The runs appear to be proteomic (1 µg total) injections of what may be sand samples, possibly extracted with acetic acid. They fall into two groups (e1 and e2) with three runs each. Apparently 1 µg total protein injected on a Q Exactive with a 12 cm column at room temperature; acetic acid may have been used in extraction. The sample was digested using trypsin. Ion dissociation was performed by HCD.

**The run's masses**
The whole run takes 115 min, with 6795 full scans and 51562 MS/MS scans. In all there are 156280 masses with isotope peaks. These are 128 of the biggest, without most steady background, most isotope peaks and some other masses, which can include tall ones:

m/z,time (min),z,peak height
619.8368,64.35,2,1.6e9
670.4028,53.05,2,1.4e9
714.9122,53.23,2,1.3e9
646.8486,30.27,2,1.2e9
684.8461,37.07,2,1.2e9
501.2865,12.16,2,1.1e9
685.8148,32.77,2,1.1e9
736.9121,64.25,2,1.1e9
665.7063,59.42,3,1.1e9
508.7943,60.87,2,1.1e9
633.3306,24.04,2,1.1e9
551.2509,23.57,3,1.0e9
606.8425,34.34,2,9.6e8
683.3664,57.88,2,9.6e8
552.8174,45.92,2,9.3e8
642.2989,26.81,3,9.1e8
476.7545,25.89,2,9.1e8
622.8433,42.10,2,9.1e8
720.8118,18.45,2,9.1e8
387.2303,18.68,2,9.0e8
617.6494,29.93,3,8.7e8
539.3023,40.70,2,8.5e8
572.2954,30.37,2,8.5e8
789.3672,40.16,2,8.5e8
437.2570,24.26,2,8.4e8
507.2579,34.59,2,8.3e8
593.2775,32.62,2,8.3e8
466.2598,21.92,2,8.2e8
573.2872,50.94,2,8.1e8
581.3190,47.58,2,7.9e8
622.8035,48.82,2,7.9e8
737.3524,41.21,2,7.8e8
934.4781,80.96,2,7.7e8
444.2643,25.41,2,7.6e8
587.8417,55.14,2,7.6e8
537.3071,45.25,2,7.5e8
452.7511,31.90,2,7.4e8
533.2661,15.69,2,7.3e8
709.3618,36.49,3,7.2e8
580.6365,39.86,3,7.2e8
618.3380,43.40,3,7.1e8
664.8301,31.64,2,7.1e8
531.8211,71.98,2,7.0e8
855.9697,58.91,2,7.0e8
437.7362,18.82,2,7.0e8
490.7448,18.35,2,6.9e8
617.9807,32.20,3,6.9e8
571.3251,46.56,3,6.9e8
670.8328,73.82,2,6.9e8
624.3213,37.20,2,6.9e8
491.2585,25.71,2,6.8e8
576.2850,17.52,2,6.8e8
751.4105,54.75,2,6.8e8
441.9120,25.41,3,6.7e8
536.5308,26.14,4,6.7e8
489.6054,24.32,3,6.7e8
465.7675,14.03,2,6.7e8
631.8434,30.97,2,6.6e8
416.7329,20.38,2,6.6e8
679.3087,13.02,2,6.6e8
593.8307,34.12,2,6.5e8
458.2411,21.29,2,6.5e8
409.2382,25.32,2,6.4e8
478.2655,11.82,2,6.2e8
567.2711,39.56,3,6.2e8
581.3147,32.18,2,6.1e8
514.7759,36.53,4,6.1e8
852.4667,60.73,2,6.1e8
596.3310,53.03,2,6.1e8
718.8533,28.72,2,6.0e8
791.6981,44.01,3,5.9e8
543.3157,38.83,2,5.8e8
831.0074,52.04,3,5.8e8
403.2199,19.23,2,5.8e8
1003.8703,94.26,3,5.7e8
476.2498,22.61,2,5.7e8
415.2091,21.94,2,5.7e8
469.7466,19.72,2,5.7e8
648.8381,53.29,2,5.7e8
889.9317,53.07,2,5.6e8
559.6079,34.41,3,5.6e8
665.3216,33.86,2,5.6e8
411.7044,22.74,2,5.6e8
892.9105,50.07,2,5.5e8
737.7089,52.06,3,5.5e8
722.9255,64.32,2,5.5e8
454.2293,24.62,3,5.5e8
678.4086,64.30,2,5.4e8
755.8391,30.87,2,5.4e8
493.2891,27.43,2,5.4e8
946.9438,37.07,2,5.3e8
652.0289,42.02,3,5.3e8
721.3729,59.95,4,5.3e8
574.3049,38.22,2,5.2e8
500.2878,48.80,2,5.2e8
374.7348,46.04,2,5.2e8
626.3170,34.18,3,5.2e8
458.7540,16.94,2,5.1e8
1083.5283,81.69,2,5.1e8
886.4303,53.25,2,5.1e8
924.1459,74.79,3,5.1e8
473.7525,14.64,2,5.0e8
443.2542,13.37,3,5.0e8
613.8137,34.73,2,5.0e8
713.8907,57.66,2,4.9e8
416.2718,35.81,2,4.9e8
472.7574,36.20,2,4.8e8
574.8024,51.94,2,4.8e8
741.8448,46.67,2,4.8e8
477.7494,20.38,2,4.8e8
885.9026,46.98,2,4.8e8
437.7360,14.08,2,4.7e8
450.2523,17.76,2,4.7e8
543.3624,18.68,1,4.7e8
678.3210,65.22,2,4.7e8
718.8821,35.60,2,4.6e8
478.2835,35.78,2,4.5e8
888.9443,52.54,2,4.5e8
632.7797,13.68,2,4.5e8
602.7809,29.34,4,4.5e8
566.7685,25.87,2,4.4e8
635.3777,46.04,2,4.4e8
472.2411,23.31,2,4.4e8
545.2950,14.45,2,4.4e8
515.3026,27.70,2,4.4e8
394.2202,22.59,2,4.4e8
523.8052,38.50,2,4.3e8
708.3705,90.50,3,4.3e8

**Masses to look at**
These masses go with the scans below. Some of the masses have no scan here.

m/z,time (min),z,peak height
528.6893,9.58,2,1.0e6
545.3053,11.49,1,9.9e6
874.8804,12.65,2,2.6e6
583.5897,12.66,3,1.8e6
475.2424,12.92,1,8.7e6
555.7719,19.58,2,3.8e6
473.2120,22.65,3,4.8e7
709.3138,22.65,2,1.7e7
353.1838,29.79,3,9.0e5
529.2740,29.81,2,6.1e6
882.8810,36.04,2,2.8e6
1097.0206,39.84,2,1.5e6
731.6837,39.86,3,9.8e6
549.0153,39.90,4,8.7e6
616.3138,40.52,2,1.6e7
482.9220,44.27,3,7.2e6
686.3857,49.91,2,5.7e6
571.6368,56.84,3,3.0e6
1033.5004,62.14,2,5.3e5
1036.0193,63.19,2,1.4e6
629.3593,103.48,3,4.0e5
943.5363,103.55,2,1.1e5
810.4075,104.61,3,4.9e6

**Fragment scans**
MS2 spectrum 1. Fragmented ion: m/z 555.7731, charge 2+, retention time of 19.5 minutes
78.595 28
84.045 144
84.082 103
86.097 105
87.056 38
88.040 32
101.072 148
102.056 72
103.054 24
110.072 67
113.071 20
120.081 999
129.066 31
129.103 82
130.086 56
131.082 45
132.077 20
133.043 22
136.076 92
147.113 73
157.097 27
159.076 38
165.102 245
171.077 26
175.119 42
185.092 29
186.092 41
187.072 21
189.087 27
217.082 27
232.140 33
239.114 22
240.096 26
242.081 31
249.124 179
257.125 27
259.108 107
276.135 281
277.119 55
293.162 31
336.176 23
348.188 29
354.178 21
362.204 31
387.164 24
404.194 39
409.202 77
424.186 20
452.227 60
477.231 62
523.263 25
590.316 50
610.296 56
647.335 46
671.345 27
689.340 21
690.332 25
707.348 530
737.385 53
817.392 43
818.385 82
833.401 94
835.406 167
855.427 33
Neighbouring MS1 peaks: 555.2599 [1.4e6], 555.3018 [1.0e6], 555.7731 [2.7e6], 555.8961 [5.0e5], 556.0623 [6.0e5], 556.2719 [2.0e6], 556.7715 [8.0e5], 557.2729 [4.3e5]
What each peak is: 175.119 y1 +R | 232.140 y2 +G | 452.227 y4 +GY | 523.263 y5 +A | 610.296 y6 +S | 707.348 y7 +P | 354.178 y7^2 | 835.406 y8 +Q | 276.135 b2 +FQ | 404.194 b3 +Q | 689.340 y7-18 | 817.392 y8-18 | 818.385 y8-17 | 409.202 y8-18^2 | 259.108 b2-17 | 387.164 b3-17 | 129.066 int(AG) | 131.082 int(SA-28) | 157.097 int(PS-28) | 159.076 int(SA) | 185.092 int(PS) | 257.125 int(QQ) | 84.045 imm(Q-17) | 101.072 imm(Q) | 120.081 imm(F) | 136.076 imm(Y)
Peptide: FQQPSAGYGR
Assignment confidence: 99%
Further peaks fit a co-eluting peptide: FEGEGLDNTK, 2+, precursor 555.26. Ions: 147.113 y1 | 277.119 b2 | 362.204 y3 | 477.231 y4 | 590.316 y5 | 647.335 y6 | 833.401 y8

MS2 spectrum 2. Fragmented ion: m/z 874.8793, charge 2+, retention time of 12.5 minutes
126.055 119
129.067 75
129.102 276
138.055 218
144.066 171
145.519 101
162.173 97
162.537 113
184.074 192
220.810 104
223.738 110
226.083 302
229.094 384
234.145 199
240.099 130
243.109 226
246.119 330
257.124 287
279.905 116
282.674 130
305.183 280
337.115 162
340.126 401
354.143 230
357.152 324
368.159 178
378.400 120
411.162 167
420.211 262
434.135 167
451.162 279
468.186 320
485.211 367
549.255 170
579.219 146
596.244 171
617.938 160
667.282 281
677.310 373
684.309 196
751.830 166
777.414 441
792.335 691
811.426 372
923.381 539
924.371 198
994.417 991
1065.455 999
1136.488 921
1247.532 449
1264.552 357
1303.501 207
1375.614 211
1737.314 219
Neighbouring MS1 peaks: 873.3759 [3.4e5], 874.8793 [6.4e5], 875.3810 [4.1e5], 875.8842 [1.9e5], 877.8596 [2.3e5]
What each peak is: 234.145 y2 +SK | 305.183 y3 +A | 420.211 y4 +D | 549.255 y5 +E | 677.310 y6 +Q | 792.335 y7 +D | 923.381 y8 +M | 994.417 y9 +A | 1065.455 y10 +A | 1136.488 y11 +A | 1264.552 y12 +Q | 229.094 b3 +GGN | 357.152 b4 +Q | 485.211 b5 +Q | 684.309 b7 +QA | 129.102 y1-18 | 1247.532 y12-17 | 751.830 y14-18^2 | 340.126 b4-17 | 468.186 b5-17 | 596.244 b6-17 | 667.282 b7-17 | 243.109 int(NQ) | 257.124 int(QQ)
Peptide: GGNQQQAAAMDQEDASK
Assignment confidence: 99%

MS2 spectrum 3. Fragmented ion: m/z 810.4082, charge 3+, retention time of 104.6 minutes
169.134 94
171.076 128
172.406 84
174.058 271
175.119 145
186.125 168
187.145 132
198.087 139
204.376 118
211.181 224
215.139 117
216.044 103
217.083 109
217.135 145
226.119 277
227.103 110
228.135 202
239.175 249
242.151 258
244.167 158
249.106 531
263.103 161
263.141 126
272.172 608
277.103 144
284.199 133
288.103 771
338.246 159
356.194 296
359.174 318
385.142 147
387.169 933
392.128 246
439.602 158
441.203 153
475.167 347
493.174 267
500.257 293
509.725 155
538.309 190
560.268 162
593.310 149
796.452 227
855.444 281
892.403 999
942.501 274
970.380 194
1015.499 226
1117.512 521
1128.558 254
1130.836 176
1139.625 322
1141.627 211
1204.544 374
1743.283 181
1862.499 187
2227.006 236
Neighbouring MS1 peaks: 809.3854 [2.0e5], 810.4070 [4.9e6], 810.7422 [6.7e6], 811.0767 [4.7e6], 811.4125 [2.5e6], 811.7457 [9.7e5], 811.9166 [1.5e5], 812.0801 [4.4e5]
What each peak is: 892.403 y8 | 1117.512 y10 +PQ | 1204.544 y11 +S | 1128.558 y21^2 | 174.058 b1 +[+42.0106]-M | 288.103 b2 +N | 387.169 b3 +V | 500.257 b4 +I | 855.444 b7 +QNL | 359.174 a3 | 356.194 int(IQN)
Peptide: [+42.0106]-MNVIQNLLSAVSPQPDGDFVDK
Assignment confidence: 90%

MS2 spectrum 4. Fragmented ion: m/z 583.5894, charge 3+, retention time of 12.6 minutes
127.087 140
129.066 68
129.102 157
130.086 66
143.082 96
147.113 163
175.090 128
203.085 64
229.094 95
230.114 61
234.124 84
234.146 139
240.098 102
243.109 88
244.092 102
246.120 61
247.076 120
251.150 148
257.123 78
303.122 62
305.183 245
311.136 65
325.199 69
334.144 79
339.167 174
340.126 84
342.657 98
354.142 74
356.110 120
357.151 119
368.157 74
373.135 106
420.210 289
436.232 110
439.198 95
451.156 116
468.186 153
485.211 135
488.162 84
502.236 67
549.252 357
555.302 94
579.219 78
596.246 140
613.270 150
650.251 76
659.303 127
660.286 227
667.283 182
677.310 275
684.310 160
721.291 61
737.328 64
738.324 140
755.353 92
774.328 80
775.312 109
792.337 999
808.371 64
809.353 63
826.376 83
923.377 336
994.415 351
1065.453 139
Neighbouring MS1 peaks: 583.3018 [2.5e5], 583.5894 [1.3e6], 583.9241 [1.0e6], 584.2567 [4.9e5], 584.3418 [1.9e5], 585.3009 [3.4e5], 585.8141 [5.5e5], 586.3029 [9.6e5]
Same neutral mass as scan 2, in a different charge state and at about the same time. Recurring here: scan 2's y3, y4, y5, y6, y7, y8, y9 and y10.
What each peak is: 147.113 y1 +K | 234.146 y2 +S | 305.183 y3 +A | 420.210 y4 +D | 549.252 y5 +E | 677.310 y6 +Q | 792.337 y7 +D | 923.377 y8 +M | 994.415 y9 +A | 1065.453 y10 +A | 229.094 b3 +GGN | 357.151 b4 +Q | 485.211 b5 +Q | 613.270 b6 +Q | 684.310 b7 +A | 755.353 b8 +A | 826.376 b9 +A | 129.102 y1-18 | 130.086 y1-17 | 659.303 y6-18 | 660.286 y6-17 | 774.328 y7-18 | 775.312 y7-17 | 340.126 b4-17 | 468.186 b5-17 | 596.246 b6-17 | 667.283 b7-17 | 737.328 b8-18 | 738.324 b8-17 | 808.371 b9-18 | 809.353 b9-17 | 143.082 int(AA) | 175.090 int(AM-28) | 203.085 int(AM) | 243.109 int(NQ) | 244.092 int(DQ) | 247.076 int(MD) | 257.123 int(QQ) | 373.135 int(DQE) | 488.162 int(DQED)
Peptide: GGNQQQAAAMDQEDASK
Assignment confidence: 99%

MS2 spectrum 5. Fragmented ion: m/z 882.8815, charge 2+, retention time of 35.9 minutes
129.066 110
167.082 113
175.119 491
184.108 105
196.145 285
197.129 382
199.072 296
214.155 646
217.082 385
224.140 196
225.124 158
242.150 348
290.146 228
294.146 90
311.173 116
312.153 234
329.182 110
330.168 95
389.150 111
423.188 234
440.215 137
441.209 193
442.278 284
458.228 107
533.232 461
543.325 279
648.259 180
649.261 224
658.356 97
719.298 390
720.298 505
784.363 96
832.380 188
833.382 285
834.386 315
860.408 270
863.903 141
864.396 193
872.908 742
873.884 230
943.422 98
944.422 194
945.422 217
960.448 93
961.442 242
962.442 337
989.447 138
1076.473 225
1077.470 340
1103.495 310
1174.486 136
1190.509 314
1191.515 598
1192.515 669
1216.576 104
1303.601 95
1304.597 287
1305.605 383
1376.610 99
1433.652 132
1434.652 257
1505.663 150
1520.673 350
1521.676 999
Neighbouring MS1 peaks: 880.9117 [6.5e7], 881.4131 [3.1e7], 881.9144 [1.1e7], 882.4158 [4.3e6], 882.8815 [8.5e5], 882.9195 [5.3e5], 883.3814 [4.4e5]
What each peak is: 175.119 y1 +R | 442.278 y4 +PLG | 543.325 y5 +T | 658.356 y6 +D | 860.408 y8 +SD | 989.447 y9 +E | 1103.495 y10 +N | 1216.576 y11 +L | 1376.610 y12 +C[+57.0215] | 1505.663 y13 +E | 389.150 b3 +QME | 873.884 precursor-18^2
Peptide: QMEC[+57.0215]LNESDDTPLGR
Assignment confidence: 99%

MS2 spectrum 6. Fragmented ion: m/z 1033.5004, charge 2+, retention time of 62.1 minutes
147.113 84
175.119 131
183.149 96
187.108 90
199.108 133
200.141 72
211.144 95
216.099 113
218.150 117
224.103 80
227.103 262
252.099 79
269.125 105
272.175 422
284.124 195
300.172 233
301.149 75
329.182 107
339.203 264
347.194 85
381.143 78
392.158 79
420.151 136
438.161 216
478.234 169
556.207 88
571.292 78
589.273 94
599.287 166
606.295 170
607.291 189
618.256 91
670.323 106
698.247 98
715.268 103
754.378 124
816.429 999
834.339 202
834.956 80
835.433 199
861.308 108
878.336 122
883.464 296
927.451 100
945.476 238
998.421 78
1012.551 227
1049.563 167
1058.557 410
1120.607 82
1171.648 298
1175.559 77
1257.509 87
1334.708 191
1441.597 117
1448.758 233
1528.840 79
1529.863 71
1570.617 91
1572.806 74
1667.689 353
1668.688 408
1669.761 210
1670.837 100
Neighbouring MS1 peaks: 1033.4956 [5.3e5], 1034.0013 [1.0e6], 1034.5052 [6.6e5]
What each peak is: 147.113 y1 +K | 218.150 y2 +A | 347.194 y3 +E | 478.234 y4 +M | 606.295 y5 +Q | 816.429 y7 +PI | 945.476 y8 +E | 1058.557 y9 +L | 1171.648 y10 +I | 1334.708 y11 +Y | 1448.758 y12 +N | 269.125 b3 +NGP | 618.256 b6 +EGY | 200.141 y2-18 | 329.182 y3-18 | 589.273 y5-17 | 927.451 y8-18 | 252.099 b3-17 | 381.143 b4-17 | 438.161 b5-17 | 715.268 b7-17 | 878.336 b8-17 | 284.124 int(GPE) | 339.203 int(PIQ) | 599.287 int(PIQME) | 670.323 int(PIQMEA)
Peptide: NGPEGYNYILEPIQMEAK
Assignment confidence: 99%

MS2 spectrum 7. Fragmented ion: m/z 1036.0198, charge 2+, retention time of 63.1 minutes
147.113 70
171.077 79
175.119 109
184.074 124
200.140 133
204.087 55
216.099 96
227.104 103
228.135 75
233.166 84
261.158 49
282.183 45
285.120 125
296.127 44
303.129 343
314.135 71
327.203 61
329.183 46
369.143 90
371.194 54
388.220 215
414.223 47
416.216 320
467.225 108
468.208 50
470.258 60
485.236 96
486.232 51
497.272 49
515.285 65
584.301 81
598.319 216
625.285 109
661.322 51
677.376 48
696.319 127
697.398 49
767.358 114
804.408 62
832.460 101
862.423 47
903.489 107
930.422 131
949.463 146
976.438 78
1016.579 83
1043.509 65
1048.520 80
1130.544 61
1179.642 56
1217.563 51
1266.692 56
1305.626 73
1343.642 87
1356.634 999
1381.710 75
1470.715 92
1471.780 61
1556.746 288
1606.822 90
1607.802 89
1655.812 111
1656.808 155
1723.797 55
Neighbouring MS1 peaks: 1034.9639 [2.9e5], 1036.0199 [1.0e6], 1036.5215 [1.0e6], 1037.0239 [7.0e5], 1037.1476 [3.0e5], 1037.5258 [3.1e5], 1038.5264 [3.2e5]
What each peak is: 147.113 y1 +K | 625.285 y5 | 696.319 y6 +A | 767.358 y7 +A | 930.422 y8 +Y | 1043.509 y9 +I | 1130.544 y10 +S | 1356.634 y12 +PE | 1556.746 y14 +SL | 1655.812 y15 +V | 303.129 b3 +STN | 416.216 b4 +I | 515.285 b5 +V | 200.140 y2-18 | 171.077 b2-18 | 285.120 b3-18 | 497.272 b5-18 | 584.301 b6-18 | 697.398 b7-18 | 388.220 a4 | 216.099 int(TN) | 227.104 int(PE) | 228.135 int(NI) | 296.127 int(PES-18) | 314.135 int(PES) | 327.203 int(NIV) | 329.183 int(TNI) | 661.322 int(PESIYA) | 1656.808 y15+i
Peptide: STNIVSLPESIYAADEYAK
Assignment confidence: 99%
Further peaks fit a co-eluting peptide: FLSDPENSYLATGLSGELR, 2+, precursor 1035.02. Ions: 175.119 y1 | 261.158 b2 | 832.460 y8 | 903.489 y9 | 1016.579 y10 | 1179.642 y11

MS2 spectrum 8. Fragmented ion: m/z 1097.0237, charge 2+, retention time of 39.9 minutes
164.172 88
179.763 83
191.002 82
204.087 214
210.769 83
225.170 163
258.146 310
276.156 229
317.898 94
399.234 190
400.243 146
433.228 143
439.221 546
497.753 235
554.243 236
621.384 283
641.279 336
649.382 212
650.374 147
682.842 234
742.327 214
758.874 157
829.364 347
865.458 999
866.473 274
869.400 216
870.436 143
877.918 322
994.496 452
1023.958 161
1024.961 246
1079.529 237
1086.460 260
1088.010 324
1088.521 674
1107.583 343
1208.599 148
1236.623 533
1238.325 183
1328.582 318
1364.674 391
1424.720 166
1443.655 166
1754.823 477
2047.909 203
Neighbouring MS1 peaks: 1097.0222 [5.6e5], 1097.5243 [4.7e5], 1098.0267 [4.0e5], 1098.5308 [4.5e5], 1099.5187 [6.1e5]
What each peak is: 276.156 y2 +EK | 439.221 y3 +Y | 554.243 y4 +D | 641.279 y5 +S | 742.327 y6 +T | 829.364 y7 +S | 1086.460 y9 +EQ | 1328.582 y11 +EI | 399.234 b3 +RIE | 649.382 b5 +HI | 865.458 b7 +TD | 994.496 b8 +E | 1107.583 b9 +I | 1236.623 b10 +E | 1364.674 b11 +Q | 682.842 b11^2 | 1754.823 b15 | 877.918 b15^2 | 1023.958 b17^2 +YE | 258.146 y2-18 | 869.400 b15-17^2 | 621.384 a5 | 1088.010 precursor-18^2 | 1088.521 precursor-17^2
Peptide: RIEHITDEIEQSTSDYEK
Assignment confidence: 99%

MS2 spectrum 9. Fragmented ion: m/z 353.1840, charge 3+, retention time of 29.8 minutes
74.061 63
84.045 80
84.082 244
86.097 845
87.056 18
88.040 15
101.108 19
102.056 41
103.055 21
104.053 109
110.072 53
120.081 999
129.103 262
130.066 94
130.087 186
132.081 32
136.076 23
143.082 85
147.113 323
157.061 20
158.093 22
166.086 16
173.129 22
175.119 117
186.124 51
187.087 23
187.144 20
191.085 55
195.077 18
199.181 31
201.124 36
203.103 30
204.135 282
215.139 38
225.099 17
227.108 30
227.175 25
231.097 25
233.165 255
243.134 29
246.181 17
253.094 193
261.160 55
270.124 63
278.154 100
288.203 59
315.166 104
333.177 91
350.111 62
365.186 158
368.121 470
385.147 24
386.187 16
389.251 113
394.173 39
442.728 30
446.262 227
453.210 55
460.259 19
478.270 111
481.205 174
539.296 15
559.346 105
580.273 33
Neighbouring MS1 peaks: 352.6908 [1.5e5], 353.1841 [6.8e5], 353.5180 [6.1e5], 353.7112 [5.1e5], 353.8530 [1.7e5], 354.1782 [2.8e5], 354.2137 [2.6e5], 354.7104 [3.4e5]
What each peak is: 147.113 y1 +K | 74.061 y1^2 | 278.154 y2 +M | 365.186 y3 +S | 478.270 y4 +L | 253.094 b2 +DH | 368.121 b3 +D | 481.205 b4 +I | 580.273 b5 +V | 129.103 y1-18 | 130.087 y1-17 | 460.259 y4-18 | 350.111 b3-18 | 88.040 a1 | 225.099 a2 | 453.210 a4 | 173.129 int(LS-28) | 201.124 int(LS) | 84.082 imm(K-17) | 86.097 imm(L/I) | 101.108 imm(K) | 104.053 imm(M) | 110.072 imm(H)
Peptide: DHDIVLSMK
Assignment confidence: 99%

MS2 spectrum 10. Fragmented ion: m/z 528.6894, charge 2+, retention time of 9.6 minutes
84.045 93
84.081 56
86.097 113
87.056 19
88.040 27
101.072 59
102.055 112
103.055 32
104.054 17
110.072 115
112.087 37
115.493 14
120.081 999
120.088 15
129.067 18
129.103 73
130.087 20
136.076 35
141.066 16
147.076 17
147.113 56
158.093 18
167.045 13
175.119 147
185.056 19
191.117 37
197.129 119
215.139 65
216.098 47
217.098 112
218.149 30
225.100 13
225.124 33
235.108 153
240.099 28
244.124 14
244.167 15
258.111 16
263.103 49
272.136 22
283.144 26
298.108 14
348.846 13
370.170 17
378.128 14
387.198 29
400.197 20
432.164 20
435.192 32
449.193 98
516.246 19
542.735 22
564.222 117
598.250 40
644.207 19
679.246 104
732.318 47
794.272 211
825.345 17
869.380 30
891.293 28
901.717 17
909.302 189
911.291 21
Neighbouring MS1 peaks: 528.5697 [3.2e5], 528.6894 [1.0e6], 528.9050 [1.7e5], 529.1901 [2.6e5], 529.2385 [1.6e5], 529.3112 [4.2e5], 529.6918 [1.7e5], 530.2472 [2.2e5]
What each peak is: 175.119 y1 +R | 449.193 y3 +C[+57.0215]N | 564.222 y4 +D | 679.246 y5 +D | 794.272 y6 +D | 909.302 y7 +D | 263.103 b2 +FD | 378.128 b3 +D | 158.093 y1-17 | 272.136 y2-17 | 432.164 y3-17 | 891.293 y7-18 | 235.108 a2 | 87.056 imm(N) | 88.040 imm(D) | 112.087 imm(R-17) | 120.081 imm(F)
Peptide: FDDDDC[+57.0215]NR
Assignment confidence: 99%

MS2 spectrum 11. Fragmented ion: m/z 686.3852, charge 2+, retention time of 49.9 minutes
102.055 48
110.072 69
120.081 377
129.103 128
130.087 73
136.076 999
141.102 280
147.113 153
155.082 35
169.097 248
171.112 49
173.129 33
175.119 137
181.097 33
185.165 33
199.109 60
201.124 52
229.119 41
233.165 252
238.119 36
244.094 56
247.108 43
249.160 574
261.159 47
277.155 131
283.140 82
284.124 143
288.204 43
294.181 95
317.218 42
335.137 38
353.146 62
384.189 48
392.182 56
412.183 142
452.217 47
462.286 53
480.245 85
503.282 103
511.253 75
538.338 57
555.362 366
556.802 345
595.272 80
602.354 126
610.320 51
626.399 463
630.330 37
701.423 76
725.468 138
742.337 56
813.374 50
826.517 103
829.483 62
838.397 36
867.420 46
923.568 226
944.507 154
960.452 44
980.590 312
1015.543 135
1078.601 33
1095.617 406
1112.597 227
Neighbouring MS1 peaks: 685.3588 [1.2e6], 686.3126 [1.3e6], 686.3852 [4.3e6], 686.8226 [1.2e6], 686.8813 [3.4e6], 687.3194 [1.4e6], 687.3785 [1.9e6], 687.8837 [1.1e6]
What each peak is: 175.119 y1 +R | 288.204 y2 +L | 555.362 y5 +PGL | 626.399 y6 +A | 725.468 y7 +V | 826.517 y8 +T | 923.568 y9 +P | 462.286 y9^2 | 980.590 y10 +G | 1095.617 y11 +D | 277.155 b2 +YL | 392.182 b3 +D | 538.338 y5-17 | 249.160 a2 | 141.102 int(AP-28) | 155.082 int(GP) | 169.097 int(AP) | 171.112 int(VA) | 173.129 int(TV-28) | 181.097 int(PT-18) | 199.109 int(PT) | 201.124 int(TV) | 229.119 int(LD) | 136.076 imm(Y)
Peptide: YLDGPTVAPGLLR
Assignment confidence: 99%
Further peaks fit a co-eluting peptide: IFPADQVVGEAVK, 2+, precursor 686.88. Ions: 147.113 y1 | 261.159 b2 | 317.218 y3 | 503.282 y5 | 602.354 y6 | 701.423 y7 | 829.483 y8 | 944.507 y9 | 1015.543 y10 | 1112.597 y11

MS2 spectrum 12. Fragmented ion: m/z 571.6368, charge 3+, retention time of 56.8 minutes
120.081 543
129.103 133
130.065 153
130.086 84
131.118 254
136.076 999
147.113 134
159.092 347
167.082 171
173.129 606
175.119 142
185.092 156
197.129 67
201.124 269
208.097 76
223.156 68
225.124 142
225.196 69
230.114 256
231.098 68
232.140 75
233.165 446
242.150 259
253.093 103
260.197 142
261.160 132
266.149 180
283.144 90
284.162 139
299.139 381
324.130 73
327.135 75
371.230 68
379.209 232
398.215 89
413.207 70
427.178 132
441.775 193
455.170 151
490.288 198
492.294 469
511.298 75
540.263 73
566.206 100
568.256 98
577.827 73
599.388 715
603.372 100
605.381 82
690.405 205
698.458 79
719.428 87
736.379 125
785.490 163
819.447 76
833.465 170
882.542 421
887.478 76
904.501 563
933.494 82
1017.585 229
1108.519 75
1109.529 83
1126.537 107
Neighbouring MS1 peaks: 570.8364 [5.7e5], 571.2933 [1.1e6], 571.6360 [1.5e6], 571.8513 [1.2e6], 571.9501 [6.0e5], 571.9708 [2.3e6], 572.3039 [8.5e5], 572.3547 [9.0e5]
What each peak is: 175.119 y1 +R | 232.140 y2 +G | 379.209 y3 +F | 492.294 y4 +L | 605.381 y5 +I | 719.428 y6 +N | 833.465 y7 +N | 904.501 y8 +A | 1017.585 y9 +I | 577.827 y10^2 +H | 736.379 y13^2 +MAD | 242.150 b2 +LQ | 1108.519 b10 | 887.478 y8-17 | 225.124 b2-17 | 324.130 int(ADH) | 455.170 int(MADH) | 120.081 imm(F) | 1109.529 b10+i
Peptide: LQMADHIANNILFGR
Assignment confidence: 99%

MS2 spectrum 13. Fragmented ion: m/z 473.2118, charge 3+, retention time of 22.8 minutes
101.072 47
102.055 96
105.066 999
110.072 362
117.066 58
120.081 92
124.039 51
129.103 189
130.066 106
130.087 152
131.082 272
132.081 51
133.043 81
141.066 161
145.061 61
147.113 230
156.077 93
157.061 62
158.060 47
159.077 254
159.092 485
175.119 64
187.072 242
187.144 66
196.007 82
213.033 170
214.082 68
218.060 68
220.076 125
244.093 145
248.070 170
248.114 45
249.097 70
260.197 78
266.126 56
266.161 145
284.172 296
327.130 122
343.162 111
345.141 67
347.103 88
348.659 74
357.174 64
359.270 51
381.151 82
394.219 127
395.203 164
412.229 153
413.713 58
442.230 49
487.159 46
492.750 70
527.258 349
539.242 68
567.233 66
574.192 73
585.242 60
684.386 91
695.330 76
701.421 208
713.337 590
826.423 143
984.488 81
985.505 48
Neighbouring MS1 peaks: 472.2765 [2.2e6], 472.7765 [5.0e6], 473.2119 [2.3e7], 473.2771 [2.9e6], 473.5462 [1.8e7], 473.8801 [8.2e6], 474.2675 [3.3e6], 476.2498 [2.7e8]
What each peak is: 147.113 y1 +K | 284.172 y2 +H | 412.229 y3 +Q | 527.258 y4 +D | 713.337 y5 +W | 357.174 y5^2 | 826.423 y6 +I | 413.713 y6^2 | 984.488 y8 +GT | 492.750 y8^2 | 248.070 b2 +SC[+57.0215] | 129.103 y1-18 | 130.087 y1-17 | 266.161 y2-18 | 394.219 y3-18 | 395.203 y3-17 | 695.330 y5-18 | 348.659 y5-17^2 | 574.192 b6-18 | 220.076 a2 | 131.082 int(GT-28) | 141.066 int(GT-18) | 159.077 int(GT) | 187.072 int(GE) | 218.060 int(C[+57.0215]G) | 244.093 int(DQ) | 266.126 int(QH) | 345.141 int(GEGT) | 347.103 int(C[+57.0215]GE) | 381.151 int(DQH) | 567.233 int(WDQH) | 101.072 imm(Q) | 102.055 imm(E) | 110.072 imm(H) | 133.043 imm(C(cam)) | 159.092 imm(W)
Peptide: SC[+57.0215]GEGTIWDQHK
Assignment confidence: 99%

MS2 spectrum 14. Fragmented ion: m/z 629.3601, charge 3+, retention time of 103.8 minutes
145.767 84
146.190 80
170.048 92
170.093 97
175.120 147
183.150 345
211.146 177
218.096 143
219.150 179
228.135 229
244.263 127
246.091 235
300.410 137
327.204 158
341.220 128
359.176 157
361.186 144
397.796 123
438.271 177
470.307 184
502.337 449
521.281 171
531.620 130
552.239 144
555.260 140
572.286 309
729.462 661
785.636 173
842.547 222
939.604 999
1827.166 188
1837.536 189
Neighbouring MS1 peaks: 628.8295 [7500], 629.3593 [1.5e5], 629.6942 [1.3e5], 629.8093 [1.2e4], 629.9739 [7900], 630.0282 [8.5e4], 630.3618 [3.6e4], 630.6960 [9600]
What each peak is: 175.120 y1 +R | 502.337 y4 +LIT | 729.462 y6 +VQ | 842.547 y7 +I | 939.604 y8 +P | 470.307 y8^2 | 246.091 b2 +NM | 359.176 b3 +I | 572.286 b5 +NV | 555.260 b5-17 | 218.096 a2 | 183.150 int(PI-28) | 211.146 int(PI) | 228.135 int(IN) | 327.204 int(INV) | 341.220 int(IVQ) | 361.186 int(NVF) | 438.271 int(PIVQ)
Peptide: NMINVFVEPIVQLITR
Assignment confidence: 99%

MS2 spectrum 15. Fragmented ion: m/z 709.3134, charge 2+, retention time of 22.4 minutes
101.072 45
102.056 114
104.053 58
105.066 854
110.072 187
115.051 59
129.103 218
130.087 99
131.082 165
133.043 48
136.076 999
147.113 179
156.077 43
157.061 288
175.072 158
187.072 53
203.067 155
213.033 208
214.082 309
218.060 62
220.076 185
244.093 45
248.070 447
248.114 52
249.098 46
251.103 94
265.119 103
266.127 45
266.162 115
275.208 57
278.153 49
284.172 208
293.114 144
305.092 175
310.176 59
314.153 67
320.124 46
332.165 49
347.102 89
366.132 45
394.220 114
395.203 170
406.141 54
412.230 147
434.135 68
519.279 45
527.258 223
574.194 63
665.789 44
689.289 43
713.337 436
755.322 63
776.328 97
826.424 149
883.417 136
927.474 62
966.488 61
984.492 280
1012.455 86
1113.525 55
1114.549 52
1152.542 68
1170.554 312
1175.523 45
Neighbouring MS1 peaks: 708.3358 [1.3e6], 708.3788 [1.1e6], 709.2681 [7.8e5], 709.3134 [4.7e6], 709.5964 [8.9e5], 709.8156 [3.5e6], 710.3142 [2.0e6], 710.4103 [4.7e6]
The same neutral mass as scan 13, at another charge and at about the same time. The peaks in common include that scan's b2, y1, y2, y3, y4, y5, y6 and y8.
What each peak is: 147.113 y1 +K | 284.172 y2 +H | 412.230 y3 +Q | 527.258 y4 +D | 713.337 y5 +W | 826.424 y6 +I | 927.474 y7 +T | 984.492 y8 +G | 1113.525 y9 +E | 1170.554 y10 +G | 248.070 b2 +SC[+57.0215] | 305.092 b3 +G | 434.135 b4 +E | 129.103 y1-18 | 130.087 y1-17 | 266.162 y2-18 | 394.220 y3-18 | 395.203 y3-17 | 966.488 y8-18 | 1152.542 y10-18 | 574.194 b6-18 | 220.076 a2 | 406.141 a4 | 244.093 int(GEG) | 347.102 int(C[+57.0215]GE) | 101.072 imm(Q) | 102.056 imm(E) | 110.072 imm(H) | 133.043 imm(C(cam))
Peptide: SC[+57.0215]GEGTIWDQHK
Assignment confidence: 99%

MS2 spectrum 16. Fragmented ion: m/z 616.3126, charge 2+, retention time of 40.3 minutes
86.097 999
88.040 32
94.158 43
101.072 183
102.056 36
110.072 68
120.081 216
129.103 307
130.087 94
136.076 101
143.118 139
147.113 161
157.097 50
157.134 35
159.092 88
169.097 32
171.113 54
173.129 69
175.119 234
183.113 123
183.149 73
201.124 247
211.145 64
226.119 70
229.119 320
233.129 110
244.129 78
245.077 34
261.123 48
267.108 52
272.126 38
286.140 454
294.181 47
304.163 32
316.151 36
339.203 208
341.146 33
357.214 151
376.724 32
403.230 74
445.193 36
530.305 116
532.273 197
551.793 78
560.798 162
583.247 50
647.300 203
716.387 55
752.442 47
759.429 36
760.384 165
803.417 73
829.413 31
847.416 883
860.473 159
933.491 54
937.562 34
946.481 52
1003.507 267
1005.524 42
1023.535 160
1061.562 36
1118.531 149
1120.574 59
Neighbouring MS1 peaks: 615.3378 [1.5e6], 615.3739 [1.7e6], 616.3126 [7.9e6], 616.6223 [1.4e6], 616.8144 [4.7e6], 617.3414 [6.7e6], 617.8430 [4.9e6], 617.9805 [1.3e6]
What each peak is: 175.119 y1 +R | 304.163 y2 +E | 403.230 y3 +V | 532.273 y4 +E | 647.300 y5 +D | 760.384 y6 +L | 847.416 y7 +S | 946.481 y8 +V | 1003.507 y9 +G | 1118.531 y10 +D | 229.119 b2 +LD | 286.140 b3 +G | 829.413 y7-18 | 201.124 a2 | 129.103 int(GV-28) | 157.097 int(GV) | 226.119 int(GVS-18) | 244.129 int(GVS) | 245.077 int(DE) | 272.126 int(DGV) | 316.151 int(SLD) | 357.214 int(GVSL) | 445.193 int(SLDE) | 86.097 imm(L/I) | 88.040 imm(D) | 102.056 imm(E)
Peptide: LDGVSLDEVER
Assignment confidence: 99%

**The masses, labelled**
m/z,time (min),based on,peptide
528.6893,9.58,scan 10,FDDDDC[+57.0215]NR
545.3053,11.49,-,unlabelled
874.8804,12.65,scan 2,GGNQQQAAAMDQEDASK
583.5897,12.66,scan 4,GGNQQQAAAMDQEDASK
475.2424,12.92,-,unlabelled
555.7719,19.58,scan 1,FQQPSAGYGR
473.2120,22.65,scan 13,SC[+57.0215]GEGTIWDQHK
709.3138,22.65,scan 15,SC[+57.0215]GEGTIWDQHK
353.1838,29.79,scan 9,DHDIVLSMK
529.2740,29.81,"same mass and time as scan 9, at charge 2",DHDIVLSMK
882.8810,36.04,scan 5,QMEC[+57.0215]LNESDDTPLGR
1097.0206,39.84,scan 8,RIEHITDEIEQSTSDYEK
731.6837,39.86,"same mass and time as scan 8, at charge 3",RIEHITDEIEQSTSDYEK
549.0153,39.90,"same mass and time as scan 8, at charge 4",RIEHITDEIEQSTSDYEK
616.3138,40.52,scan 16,LDGVSLDEVER
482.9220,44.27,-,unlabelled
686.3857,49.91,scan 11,YLDGPTVAPGLLR
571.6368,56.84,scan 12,LQMADHIANNILFGR
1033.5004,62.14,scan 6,NGPEGYNYILEPIQMEAK
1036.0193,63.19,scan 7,STNIVSLPESIYAADEYAK
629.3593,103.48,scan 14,NMINVFVEPIVQLITR
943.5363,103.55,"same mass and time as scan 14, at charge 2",NMINVFVEPIVQLITR
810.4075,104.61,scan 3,[+42.0106]-MNVIQNLLSAVSPQPDGDFVDK